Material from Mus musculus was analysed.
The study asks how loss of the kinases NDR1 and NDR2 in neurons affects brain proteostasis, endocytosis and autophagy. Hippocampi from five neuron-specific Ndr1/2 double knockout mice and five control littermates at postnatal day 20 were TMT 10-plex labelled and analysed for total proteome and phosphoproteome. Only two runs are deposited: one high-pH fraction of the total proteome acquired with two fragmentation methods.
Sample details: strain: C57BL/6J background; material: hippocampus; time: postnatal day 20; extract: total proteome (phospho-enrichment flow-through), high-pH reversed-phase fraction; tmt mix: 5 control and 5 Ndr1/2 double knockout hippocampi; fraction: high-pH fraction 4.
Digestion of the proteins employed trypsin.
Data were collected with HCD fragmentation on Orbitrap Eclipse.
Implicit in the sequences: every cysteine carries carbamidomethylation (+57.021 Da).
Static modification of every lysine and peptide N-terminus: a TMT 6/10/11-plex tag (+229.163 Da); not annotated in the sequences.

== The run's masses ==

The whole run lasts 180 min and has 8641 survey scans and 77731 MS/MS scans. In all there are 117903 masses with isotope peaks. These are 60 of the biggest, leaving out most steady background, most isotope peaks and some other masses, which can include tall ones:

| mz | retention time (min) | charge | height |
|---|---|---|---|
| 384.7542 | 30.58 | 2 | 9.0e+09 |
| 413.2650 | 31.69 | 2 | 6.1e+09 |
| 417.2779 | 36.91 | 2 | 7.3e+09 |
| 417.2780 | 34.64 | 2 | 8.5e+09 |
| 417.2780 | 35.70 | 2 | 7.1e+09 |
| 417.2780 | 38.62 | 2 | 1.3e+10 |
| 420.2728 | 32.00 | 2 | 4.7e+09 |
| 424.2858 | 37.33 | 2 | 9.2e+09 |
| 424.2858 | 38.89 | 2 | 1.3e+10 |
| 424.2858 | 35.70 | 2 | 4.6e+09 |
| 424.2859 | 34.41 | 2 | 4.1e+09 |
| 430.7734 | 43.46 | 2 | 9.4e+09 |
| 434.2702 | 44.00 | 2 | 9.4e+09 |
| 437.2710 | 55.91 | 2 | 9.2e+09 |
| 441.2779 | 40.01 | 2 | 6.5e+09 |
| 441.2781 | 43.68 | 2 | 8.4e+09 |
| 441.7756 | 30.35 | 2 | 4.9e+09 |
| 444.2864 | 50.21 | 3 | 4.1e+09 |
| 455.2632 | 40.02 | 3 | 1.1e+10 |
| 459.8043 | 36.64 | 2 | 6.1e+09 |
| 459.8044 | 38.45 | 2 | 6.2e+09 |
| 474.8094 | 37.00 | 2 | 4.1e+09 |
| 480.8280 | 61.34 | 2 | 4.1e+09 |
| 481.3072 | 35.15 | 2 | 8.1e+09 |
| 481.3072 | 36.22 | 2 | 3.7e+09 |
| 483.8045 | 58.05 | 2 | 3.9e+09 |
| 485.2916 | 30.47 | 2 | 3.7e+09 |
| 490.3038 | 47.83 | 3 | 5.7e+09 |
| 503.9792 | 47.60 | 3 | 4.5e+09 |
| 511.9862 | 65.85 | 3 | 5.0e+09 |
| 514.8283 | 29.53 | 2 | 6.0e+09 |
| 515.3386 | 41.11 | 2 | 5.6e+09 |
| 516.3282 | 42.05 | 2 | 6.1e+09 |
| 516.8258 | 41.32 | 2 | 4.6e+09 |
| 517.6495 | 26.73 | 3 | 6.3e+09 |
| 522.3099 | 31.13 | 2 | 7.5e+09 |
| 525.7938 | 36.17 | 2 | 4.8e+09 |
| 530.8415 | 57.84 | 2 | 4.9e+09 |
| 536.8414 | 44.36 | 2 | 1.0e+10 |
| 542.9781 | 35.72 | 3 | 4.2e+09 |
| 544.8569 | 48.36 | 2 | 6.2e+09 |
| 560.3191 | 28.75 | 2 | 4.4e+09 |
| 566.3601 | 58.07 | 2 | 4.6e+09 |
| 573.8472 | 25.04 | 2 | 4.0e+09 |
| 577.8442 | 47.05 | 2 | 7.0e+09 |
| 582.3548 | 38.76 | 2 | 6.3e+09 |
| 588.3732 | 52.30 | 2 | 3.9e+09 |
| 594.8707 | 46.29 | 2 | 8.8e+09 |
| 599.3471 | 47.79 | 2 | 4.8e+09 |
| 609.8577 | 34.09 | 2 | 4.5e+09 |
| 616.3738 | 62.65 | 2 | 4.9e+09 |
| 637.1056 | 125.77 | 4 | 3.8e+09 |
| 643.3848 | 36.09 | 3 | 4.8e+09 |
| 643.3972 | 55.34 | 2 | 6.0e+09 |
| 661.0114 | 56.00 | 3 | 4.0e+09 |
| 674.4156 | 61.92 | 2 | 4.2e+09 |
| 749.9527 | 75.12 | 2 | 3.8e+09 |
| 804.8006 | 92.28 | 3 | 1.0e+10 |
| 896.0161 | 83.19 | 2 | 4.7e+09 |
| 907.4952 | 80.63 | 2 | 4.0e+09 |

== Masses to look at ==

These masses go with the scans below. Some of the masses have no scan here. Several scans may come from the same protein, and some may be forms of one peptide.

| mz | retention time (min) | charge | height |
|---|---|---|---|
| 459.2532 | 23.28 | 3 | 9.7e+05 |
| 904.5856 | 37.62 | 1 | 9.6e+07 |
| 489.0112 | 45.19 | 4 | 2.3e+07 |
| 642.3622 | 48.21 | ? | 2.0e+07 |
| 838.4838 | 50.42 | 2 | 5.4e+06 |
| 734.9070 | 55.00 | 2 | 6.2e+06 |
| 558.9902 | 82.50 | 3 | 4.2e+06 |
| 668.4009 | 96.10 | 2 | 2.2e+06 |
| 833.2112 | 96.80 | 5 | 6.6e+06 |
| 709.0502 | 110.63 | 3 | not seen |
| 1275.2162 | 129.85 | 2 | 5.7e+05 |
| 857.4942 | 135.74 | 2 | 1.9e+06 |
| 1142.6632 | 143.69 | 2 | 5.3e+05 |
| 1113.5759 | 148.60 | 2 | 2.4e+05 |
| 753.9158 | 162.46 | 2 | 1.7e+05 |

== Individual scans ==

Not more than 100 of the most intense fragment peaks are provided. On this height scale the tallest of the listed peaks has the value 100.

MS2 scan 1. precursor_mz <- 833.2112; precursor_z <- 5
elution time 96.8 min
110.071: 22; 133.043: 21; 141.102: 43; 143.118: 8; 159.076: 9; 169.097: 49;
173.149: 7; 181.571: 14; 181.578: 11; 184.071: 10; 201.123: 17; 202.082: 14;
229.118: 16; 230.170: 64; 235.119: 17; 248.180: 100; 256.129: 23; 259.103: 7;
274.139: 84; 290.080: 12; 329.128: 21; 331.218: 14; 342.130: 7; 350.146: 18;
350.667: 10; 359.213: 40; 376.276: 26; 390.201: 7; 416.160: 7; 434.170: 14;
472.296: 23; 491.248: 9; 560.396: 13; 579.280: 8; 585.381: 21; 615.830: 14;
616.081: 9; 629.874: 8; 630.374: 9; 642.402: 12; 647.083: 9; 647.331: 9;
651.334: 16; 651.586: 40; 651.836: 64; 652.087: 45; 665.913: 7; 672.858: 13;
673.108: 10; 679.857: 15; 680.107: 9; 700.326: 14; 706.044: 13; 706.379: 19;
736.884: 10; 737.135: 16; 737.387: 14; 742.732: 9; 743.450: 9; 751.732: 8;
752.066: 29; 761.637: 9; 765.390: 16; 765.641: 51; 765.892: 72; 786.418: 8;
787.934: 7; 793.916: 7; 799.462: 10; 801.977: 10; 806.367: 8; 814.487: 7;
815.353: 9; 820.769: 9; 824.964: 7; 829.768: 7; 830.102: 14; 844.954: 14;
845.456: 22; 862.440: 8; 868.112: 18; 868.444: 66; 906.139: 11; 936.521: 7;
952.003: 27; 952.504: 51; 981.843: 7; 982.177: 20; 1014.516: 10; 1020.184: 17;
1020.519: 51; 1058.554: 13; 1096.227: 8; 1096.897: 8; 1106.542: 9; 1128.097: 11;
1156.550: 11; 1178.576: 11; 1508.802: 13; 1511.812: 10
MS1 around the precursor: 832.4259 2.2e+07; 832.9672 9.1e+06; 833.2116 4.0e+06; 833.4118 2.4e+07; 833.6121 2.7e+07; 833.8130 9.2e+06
Fragment ions: no assignments
Possible identities: no reliable match

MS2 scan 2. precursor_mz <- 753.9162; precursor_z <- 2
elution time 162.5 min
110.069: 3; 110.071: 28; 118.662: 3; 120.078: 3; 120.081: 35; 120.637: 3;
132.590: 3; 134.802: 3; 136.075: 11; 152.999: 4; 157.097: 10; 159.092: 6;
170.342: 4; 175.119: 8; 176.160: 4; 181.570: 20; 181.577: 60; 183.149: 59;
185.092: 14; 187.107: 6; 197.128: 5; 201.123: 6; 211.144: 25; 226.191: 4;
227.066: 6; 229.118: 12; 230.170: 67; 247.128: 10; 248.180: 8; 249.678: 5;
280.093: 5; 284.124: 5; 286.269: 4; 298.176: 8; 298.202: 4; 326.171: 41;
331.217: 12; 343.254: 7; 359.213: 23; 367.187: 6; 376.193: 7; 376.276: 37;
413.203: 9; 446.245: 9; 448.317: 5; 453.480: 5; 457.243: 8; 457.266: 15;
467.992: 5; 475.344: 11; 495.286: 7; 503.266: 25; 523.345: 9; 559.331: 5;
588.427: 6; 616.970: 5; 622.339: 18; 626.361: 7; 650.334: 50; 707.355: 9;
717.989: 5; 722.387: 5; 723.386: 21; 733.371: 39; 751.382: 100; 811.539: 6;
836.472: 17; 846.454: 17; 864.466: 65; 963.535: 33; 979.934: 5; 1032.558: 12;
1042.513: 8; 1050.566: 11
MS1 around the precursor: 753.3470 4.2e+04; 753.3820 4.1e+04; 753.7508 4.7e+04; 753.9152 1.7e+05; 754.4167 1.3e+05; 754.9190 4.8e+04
Fragment ions:
y2+ +DI	247.128
y4+ +PL	457.266
b1+ +E	359.213
b2+ +S	446.245
b3+ +G	503.266
b4+ +F	650.334
b5+ +T	751.382
b6+ +I	864.466
b7+ +V	963.535
b8+ +S	1050.566
y2-H2O+	229.118
b5-H2O+	733.371
b6-H2O+	846.454
b8-H2O+	1032.558
a1+	331.217
a4+	622.339
a5+	723.386
a6+	836.472
internal-SP-CO	157.097
internal-PL-CO	183.149
internal-SP	185.092
internal-VS	187.107
internal-PL	211.144
internal-SPL	298.176
internal-PLD	326.171
internal-SPLD	413.203
imm(F)	120.081
cleaved tag	230.170
Possible identities:
1. ESGFTIVSPLDI (confident, 99%)

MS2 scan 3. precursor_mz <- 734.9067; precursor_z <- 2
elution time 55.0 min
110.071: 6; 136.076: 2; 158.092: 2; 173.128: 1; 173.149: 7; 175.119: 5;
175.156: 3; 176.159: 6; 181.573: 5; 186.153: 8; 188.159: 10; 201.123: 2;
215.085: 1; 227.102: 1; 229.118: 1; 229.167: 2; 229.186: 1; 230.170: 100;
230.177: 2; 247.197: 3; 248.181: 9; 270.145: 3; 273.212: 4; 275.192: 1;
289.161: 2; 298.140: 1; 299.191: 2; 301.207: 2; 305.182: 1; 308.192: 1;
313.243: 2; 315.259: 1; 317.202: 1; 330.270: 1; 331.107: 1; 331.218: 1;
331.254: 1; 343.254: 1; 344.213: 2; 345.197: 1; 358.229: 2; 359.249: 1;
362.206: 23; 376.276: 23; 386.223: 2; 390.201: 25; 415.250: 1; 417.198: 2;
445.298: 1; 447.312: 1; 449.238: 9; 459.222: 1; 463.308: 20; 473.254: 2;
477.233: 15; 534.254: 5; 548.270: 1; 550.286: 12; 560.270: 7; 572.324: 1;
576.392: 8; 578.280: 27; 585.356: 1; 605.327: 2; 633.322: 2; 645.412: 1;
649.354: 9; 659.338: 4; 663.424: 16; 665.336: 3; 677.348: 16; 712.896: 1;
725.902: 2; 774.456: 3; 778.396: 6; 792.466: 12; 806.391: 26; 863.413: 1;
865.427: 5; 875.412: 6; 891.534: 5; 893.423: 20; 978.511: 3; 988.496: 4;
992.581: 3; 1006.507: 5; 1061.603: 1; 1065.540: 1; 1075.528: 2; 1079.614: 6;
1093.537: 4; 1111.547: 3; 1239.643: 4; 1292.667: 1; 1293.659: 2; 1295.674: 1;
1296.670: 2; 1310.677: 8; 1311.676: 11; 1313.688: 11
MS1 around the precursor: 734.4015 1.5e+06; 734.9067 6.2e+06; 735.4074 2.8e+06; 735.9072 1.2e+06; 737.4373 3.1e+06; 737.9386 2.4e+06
Fragment ions:
y1+ +K	376.276
y2+ +S	463.308
y3+ +L	576.392
y4+ +S	663.424
y5+ +E	792.466
y6+ +V	891.534
y7+ +T	992.581
y8+ +S	1079.614
b1+ +C	390.201
b2+ +S	477.233
b3+ +T	578.280
b4+ +V	677.348
b5+ +E	806.391
b6+ +S	893.423
b7+ +L	1006.507
b8+ +S	1093.537
y1-NH3+	359.249
y2-H2O+	445.298
y4-H2O+	645.412
y5-H2O+	774.456
y8-H2O+	1061.603
b2-H2O+	459.222
b3-H2O+	560.270
b4-H2O+	659.338
b6-H2O+	875.412
b7-H2O+	988.496
b8-H2O+	1075.528
a1+	362.206
a2+	449.238
a3+	550.286
a4+	649.354
a5+	778.396
a6+	865.427
a7+	978.511
a8+	1065.540
precursor-H2O++	725.902
internal-TV-CO	173.128
internal-TV	201.123
internal-VE	229.118
internal-STVE	417.198
cleaved tag	230.170
Possible identities:
1. CSTVESLSK (confident, 99%)

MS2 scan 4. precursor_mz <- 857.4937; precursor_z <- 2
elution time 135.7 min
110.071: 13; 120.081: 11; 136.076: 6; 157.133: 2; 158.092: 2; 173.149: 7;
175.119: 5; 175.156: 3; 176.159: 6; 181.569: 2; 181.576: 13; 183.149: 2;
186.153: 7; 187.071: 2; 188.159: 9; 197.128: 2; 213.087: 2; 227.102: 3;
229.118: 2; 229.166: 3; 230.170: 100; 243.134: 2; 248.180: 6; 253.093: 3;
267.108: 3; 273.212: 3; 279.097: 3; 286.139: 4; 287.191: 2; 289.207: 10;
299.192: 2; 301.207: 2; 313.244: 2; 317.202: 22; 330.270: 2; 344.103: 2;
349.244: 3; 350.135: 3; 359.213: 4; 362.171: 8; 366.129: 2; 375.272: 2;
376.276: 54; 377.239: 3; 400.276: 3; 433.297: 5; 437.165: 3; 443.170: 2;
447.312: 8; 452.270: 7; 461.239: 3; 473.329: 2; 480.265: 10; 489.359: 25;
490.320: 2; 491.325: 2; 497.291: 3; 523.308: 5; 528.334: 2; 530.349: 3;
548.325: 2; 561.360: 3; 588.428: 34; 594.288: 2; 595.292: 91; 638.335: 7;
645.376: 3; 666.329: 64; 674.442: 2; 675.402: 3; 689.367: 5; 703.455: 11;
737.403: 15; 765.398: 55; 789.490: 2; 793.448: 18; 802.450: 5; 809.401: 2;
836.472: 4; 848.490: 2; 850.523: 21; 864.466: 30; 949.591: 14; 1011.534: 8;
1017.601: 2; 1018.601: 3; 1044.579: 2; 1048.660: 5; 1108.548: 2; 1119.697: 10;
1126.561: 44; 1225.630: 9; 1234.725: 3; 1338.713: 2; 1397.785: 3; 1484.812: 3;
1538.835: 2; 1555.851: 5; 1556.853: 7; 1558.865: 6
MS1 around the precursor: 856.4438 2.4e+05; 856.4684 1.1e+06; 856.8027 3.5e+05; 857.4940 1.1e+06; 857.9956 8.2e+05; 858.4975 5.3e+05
Fragment ions:
y1+ +K	376.276
y2+ +L	489.359
y3+ +V	588.428
y4+ +D	703.455
y5+ +F	850.523
y6+ +V	949.591
y7+ +V	1048.660
y8+ +A	1119.697
y9+ +D	1234.725
y10+ +Y	1397.785
b1+ +S	317.202
b2+ +Y	480.265
b3+ +D	595.292
b4+ +A	666.329
b5+ +V	765.398
b6+ +V	864.466
b7+ +F	1011.534
b8+ +D	1126.561
b9+ +V	1225.630
b10+ +L	1338.713
b8-H2O+	1108.548
a1+	289.207
a2+	452.270
a4+	638.335
a5+	737.403
a6+	836.472
precursor-H2O++	848.490
internal-DA	187.071
internal-YD	279.097
internal-DAV	286.139
internal-YDA	350.135
internal-VFD	362.171
internal-VVFD	461.239
imm(F)	120.081
imm(Y)	136.076
cleaved tag	230.170
Possible identities:
1. SYDAVVFDVLK (confident, 99%)

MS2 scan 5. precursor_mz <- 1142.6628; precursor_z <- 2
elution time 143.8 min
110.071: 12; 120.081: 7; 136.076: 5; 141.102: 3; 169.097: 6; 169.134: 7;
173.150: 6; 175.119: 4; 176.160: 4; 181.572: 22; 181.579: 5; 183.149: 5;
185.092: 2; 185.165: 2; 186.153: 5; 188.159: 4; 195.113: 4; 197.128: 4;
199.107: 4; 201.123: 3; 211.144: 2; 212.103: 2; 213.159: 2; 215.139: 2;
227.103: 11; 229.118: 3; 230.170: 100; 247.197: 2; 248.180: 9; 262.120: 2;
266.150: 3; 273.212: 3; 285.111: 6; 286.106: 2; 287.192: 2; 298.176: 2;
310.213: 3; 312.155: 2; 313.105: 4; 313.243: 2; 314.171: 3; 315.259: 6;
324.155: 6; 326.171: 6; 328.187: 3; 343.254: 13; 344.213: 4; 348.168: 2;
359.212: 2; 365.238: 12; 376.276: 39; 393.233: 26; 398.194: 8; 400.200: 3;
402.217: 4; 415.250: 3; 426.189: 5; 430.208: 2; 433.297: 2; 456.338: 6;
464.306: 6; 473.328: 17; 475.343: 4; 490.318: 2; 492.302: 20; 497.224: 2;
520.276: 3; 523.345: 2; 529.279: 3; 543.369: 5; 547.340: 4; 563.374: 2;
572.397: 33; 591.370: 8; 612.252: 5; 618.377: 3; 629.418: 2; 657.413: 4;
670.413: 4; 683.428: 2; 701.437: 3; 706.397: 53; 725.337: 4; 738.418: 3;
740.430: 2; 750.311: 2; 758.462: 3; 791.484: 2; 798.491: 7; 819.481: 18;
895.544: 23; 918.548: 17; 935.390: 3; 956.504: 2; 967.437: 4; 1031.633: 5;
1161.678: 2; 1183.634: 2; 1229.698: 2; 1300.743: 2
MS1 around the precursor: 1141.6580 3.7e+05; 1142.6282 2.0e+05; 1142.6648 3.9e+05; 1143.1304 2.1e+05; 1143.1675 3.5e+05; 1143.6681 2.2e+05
Fragment ions:
y1+ +K	376.276
y2+ +V	475.343
y3+ +P	572.397
y4+ +E	701.437
y5+ +P	798.491
y6+ +P	895.544
b1+ +Y	393.233
b2+ +V	492.302
b3+ +V	591.370
b4+ +D	706.397
b5+ +I	819.481
b6+ +V	918.548
b7+ +I	1031.633
y4-H2O+	683.428
b9-H2O+	1229.698
b10-H2O+	1300.743
a1+	365.238
a2+	464.306
a3+	563.374
a5+	791.484
internal-APP	266.150
internal-VVD	314.171
internal-PPE	324.155
internal-EPV	326.171
internal-VDI	328.187
internal-PPEPV	520.276
imm(Y)	136.076
cleaved tag	230.170
Possible identities:
1. YVVDIVIESAAPPEPVK (confident, 99%)

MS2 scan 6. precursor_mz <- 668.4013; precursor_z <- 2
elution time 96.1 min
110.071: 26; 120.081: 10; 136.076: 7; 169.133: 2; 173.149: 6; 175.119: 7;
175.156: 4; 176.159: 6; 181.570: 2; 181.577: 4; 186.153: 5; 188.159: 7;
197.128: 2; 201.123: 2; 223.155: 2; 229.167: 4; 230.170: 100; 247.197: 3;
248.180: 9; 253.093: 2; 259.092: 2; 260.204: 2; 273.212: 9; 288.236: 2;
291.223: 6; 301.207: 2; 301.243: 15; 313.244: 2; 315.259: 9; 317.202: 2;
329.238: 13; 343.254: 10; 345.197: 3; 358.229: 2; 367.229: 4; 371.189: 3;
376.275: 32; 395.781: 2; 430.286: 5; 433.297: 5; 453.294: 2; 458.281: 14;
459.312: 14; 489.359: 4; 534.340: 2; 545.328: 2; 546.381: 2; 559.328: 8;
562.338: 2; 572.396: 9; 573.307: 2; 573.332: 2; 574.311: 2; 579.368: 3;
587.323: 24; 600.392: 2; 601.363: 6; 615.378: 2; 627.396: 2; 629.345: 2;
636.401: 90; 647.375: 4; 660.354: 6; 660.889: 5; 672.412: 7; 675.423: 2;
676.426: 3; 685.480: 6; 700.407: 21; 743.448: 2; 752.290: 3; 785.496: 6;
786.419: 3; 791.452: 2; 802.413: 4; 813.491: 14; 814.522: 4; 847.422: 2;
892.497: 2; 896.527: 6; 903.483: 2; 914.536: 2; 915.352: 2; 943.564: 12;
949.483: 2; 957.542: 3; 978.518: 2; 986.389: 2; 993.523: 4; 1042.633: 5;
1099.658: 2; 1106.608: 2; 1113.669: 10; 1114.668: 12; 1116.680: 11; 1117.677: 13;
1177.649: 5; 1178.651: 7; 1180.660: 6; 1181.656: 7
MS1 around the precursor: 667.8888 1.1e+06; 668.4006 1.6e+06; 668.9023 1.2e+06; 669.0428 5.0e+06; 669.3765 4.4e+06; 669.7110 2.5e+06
Fragment ions:
y1+ +K	376.275
b1+ +V	329.238
b2+ +E	458.281
b3+ +E	587.323
b4+ +L	700.407
b5+ +L	813.491
y2-CH4SO+	459.312
y3-CH4SO+	572.396
y4-CH4SO+	685.480
y5-CH4SO+	814.522
y6-CH4SO+	943.564
b6-CH4SO+	896.527
a1+	301.243
a2+	430.286
a3+	559.328
a4+	672.412
a5+	785.496
precursor-CH4SO++	636.401
cleaved tag	230.170
Possible identities:
1. VEELLM[+15.9949]K (confident, 98%)

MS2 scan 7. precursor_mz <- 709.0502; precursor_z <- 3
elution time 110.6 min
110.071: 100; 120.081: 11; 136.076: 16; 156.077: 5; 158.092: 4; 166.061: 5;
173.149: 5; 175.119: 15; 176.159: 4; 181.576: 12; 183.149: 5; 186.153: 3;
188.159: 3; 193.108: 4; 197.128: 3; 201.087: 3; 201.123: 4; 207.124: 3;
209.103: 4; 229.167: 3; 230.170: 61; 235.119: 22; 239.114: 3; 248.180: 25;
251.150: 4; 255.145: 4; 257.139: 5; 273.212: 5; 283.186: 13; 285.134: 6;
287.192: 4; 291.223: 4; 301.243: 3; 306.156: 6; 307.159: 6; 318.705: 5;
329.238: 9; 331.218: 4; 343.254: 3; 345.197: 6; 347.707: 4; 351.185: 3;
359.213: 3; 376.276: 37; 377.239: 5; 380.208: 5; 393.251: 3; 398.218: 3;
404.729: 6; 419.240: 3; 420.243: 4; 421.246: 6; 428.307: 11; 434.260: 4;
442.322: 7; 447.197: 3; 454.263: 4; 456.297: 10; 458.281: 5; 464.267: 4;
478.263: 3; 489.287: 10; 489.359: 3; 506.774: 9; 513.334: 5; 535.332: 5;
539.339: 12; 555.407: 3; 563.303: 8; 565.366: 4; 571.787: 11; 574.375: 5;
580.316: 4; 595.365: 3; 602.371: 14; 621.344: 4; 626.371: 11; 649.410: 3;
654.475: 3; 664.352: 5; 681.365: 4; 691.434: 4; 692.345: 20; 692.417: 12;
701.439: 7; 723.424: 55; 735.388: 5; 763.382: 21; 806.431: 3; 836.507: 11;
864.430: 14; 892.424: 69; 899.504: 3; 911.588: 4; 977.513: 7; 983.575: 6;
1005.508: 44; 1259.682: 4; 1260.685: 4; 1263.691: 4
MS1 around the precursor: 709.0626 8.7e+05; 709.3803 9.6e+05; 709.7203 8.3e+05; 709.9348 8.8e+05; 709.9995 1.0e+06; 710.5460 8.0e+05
Fragment ions:
y1+ +K	376.276
y2+ +Y	539.339
y3+ +S	626.371
y4+ +P	723.424
y5+ +L	836.507
y6+ +F	983.575
b1+ +G	287.192
b2+ +F	434.260
b3+ +E	563.303
b4+ +E	692.345
b5+ +A	763.382
b6+ +E	892.424
b7+ +I	1005.508
b8++ +H	571.787
a4+	664.352
a5+	735.388
a6+	864.430
a7+	977.513
internal-EA	201.087
internal-IH	251.150
internal-HF-CO	257.139
internal-HF	285.134
internal-IHF	398.218
imm(H)	110.071
imm(F)	120.081
imm(Y)	136.076
cleaved tag	230.170
Possible identities:
1. GFEEAEIHFLPSYK (confident, 99%)

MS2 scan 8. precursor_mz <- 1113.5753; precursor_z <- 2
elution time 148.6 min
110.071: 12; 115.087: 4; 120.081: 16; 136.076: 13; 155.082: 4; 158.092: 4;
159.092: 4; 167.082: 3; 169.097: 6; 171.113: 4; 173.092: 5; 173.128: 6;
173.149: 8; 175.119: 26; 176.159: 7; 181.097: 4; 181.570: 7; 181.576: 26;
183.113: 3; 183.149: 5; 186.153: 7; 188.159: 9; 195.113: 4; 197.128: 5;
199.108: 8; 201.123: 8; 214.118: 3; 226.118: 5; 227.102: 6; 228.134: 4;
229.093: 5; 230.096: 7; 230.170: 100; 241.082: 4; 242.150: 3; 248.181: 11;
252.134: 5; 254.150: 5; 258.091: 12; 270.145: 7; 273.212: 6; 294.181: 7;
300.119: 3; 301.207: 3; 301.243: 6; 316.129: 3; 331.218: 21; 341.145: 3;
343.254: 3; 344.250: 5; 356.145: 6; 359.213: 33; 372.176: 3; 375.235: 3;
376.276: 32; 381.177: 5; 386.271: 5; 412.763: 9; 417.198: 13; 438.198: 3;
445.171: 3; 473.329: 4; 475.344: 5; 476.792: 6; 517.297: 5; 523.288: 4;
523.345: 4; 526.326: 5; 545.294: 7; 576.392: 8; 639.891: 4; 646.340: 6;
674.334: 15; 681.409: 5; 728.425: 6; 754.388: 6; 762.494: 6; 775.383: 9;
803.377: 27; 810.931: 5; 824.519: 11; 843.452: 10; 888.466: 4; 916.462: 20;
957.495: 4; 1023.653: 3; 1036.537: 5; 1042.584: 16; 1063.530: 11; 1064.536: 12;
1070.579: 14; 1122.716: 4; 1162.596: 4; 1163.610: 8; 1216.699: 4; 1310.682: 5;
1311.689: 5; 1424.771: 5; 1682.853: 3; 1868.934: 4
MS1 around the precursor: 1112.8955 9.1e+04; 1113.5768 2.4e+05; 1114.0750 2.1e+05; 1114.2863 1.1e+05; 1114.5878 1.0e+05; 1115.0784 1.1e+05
Fragment ions:
y1+ +R	175.119
y3+ +TV	375.235
y10+	1163.610
y11+ +F	1310.682
b1+ +E	359.213
b2+ +W	545.294
b3+ +E	674.334
b4+ +E	803.377
b5+ +L	916.462
b6+ +F	1063.530
b7+ +V	1162.596
y1-NH3+	158.092
a1+	331.218
a2+	517.297
a3+	646.340
a4+	775.383
a5+	888.466
internal-EEL	372.176
internal-WEE	445.171
imm(F)	120.081
imm(Y)	136.076
imm(W)	159.092
cleaved tag	230.170
b6+ iso1	1064.536
y11+ iso1	1311.689
Possible identities:
1. EWEELFVNNNYLATVR (confident, 99%)

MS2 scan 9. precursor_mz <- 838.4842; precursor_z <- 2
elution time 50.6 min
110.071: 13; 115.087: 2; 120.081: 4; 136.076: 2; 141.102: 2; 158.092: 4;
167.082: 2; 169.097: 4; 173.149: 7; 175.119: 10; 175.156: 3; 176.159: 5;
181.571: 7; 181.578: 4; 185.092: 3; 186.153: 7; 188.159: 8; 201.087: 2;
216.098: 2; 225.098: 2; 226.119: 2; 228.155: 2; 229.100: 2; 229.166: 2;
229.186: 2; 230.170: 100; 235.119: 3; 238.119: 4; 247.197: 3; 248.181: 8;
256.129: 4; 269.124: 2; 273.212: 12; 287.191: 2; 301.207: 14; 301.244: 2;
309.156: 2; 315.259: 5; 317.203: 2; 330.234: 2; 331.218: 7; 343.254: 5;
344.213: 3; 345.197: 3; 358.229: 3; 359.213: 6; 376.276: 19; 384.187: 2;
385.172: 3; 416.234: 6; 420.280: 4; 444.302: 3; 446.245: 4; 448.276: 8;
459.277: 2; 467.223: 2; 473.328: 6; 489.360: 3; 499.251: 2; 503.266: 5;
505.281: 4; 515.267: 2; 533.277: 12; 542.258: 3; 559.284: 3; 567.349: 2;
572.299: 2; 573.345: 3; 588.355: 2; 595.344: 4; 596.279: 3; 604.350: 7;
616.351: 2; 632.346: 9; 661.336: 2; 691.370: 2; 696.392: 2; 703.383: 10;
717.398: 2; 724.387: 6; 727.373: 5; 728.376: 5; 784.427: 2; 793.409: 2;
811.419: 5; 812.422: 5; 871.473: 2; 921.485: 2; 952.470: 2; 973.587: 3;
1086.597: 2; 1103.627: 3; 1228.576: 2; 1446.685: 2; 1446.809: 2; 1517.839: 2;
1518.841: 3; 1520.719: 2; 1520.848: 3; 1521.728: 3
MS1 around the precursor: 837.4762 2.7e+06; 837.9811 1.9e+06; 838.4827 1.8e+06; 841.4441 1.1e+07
Fragment ions:
y1+ +K	376.276
y2+ +I	489.360
y7+	973.587
b1+ +E	359.213
b2+ +S	446.245
b3+ +S	533.277
b4+ +V	632.346
b5+ +A	703.383
b7+ +PA	871.473
b3-H2O+	515.267
a1+	331.218
a3+	505.281
a4+	604.350
cleaved tag	230.170
Possible identities:
1. ESSVAPASQTIK (confident, 99%)

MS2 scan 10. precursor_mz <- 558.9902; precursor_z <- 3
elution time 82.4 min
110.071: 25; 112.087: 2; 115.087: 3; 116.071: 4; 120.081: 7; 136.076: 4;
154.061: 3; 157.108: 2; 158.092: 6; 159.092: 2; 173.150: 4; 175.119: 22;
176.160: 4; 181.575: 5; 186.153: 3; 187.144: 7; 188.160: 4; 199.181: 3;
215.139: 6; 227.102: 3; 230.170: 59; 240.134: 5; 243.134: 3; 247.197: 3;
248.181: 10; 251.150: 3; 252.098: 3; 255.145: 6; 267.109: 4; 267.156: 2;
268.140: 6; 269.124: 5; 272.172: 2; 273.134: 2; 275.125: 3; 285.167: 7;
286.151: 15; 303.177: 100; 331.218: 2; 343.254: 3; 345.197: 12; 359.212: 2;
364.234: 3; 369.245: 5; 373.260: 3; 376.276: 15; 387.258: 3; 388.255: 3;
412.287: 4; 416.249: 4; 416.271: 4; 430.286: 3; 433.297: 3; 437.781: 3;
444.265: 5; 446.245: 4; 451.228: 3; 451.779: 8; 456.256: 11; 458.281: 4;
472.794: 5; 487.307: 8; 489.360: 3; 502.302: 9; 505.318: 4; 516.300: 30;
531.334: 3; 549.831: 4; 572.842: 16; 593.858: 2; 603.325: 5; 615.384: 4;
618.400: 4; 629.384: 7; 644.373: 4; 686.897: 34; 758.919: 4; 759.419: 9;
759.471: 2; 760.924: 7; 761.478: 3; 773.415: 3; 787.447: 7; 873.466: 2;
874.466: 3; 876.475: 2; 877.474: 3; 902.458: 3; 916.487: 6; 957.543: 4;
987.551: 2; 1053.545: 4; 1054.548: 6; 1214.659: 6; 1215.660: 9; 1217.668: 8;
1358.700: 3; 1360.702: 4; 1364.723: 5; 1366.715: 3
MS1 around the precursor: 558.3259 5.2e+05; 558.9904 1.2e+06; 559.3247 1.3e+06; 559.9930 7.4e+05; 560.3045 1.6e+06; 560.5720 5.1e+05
Fragment ions:
y1+ +R	175.119
y2+ +Q	303.177
y5+ +LLD	644.373
y6+ +E	773.415
y7+ +E	902.458
b1+ +W	416.249
b2++ +K	387.258
b3++ +E	451.779
b4++ +E	516.300
b5++ +L	572.842
b6++ +L	629.384
b7++ +D	686.897
y1-H2O+	157.108
y1-NH3+	158.092
y2-H2O+	285.167
y2-NH3+	286.151
a1+	388.255
imm(R-NH3)	112.087
imm(W)	159.092
cleaved tag	230.170
Possible identities:
1. WKEELLDQR (confident, 99%)

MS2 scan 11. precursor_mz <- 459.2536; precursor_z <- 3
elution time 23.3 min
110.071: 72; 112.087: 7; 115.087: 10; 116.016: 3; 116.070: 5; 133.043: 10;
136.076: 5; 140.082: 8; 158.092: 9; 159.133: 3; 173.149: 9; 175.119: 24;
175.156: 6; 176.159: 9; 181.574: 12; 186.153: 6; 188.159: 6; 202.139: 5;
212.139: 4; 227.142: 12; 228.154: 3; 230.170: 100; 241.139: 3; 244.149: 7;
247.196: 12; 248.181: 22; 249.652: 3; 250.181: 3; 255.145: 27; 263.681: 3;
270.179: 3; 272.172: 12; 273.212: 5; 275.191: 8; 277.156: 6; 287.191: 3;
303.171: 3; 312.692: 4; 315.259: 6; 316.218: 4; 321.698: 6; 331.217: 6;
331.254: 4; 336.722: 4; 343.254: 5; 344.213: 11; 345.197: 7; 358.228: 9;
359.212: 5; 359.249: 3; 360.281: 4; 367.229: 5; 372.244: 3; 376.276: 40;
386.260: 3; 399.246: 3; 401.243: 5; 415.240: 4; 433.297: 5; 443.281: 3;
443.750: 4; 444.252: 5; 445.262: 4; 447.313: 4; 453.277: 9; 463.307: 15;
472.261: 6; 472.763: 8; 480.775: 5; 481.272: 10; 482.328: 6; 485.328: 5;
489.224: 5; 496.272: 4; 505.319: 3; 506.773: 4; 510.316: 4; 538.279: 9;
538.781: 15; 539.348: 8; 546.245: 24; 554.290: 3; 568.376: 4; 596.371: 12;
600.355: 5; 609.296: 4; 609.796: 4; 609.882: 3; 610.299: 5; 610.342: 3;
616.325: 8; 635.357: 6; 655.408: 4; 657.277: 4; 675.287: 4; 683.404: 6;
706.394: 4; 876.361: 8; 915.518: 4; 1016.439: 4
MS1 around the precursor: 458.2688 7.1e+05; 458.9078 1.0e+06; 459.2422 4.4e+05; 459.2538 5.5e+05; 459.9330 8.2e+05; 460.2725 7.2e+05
Fragment ions: no assignments
Possible identities: no peptide assigned

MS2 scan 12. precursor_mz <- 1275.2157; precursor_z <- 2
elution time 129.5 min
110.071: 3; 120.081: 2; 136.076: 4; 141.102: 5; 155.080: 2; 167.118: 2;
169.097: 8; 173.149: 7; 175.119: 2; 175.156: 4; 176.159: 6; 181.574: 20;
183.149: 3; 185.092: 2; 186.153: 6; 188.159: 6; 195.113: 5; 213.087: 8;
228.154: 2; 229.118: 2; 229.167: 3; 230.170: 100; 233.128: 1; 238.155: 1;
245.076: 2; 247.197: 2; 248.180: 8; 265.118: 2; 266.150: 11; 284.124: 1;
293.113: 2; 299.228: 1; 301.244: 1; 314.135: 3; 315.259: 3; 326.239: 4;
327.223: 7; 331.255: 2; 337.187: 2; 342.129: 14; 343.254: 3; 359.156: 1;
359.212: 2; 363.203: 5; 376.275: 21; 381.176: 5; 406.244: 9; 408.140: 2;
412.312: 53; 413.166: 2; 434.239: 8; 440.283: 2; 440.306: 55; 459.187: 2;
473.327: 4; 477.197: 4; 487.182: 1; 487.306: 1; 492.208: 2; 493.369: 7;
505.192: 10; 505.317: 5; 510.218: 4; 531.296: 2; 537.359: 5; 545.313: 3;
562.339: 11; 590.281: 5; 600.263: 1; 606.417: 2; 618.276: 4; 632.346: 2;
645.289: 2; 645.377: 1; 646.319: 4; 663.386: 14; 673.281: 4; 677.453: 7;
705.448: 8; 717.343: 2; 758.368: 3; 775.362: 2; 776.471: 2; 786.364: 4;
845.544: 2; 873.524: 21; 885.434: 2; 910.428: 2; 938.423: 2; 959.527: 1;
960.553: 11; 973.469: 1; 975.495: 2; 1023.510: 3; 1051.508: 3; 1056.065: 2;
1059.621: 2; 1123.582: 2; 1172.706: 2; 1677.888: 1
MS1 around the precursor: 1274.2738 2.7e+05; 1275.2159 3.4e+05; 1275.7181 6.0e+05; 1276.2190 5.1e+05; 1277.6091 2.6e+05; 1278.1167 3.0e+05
Fragment ions:
y1+ +K	376.275
y2+ +E	505.317
y3+ +G	562.339
y4+ +T	663.386
y5+ +I	776.471
y7+ +SP	960.553
y8+ +V	1059.621
y9+ +L	1172.706
b1+ +P	327.223
b2+ +L	440.306
b3+ +P	537.359
b5+ +PA	705.448
y2-H2O+	487.306
y3-NH3+	545.313
y4-H2O+	645.377
a1+	299.228
a2+	412.312
a5+	677.453
internal-PPA	266.150
internal-APD	284.124
internal-PAPA	337.187
internal-PDE	342.129
internal-PPAP	363.203
internal-PAPD	381.176
internal-DEY	408.140
internal-APDE	413.166
internal-PPAPA	434.239
internal-PDEY	505.192
internal-PAPDE	510.218
internal-PDEYL	618.276
internal-PAPDEY	673.281
internal-PDEYLV	717.343
imm(Y)	136.076
cleaved tag	230.170
Possible identities:
1. PLPPAPAPDEYLVSPITGEK (confident, 99%)

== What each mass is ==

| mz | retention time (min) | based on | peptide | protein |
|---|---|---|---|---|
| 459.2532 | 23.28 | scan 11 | no label | - |
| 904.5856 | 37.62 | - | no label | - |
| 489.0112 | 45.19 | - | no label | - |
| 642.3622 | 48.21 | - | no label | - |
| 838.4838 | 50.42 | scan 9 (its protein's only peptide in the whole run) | ESSVAPASQTIK | Sike1 (rests on one peptide) |
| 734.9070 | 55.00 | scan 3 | CSTVESLSK | Scaper |
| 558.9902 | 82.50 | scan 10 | WKEELLDQR | Scaper |
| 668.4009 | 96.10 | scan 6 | VEELLM[+15.9949]K | Scaper |
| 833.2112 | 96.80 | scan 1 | no label | - |
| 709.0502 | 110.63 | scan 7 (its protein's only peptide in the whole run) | GFEEAEIHFLPSYK | Inpp5e (rests on one peptide) |
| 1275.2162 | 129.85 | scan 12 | PLPPAPAPDEYLVSPITGEK | Sf3a1 |
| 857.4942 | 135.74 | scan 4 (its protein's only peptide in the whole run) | SYDAVVFDVLK | Ralgps1 (rests on one peptide) |
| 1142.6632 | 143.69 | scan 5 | YVVDIVIESAAPPEPVK | Scaper |
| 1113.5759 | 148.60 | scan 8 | EWEELFVNNNYLATVR | Tbc1d5 |
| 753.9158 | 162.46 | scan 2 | ESGFTIVSPLDI | Tbc1d5 |

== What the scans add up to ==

- Scans 2 and 8: 2 peptides of TBC1 domain family member 5 (Tbc1d5, Q80XQ2). These scans cover residues 58-73 and 804-815 of its 815 residues.
- Scans 3, 5, 6 and 10: 4 peptides of S phase cyclin A-associated protein in the ER (Scaper, F8VQ70). These scans cover residues 318-326, 581-589, 687-693 and 843-859 of its 1398 residues.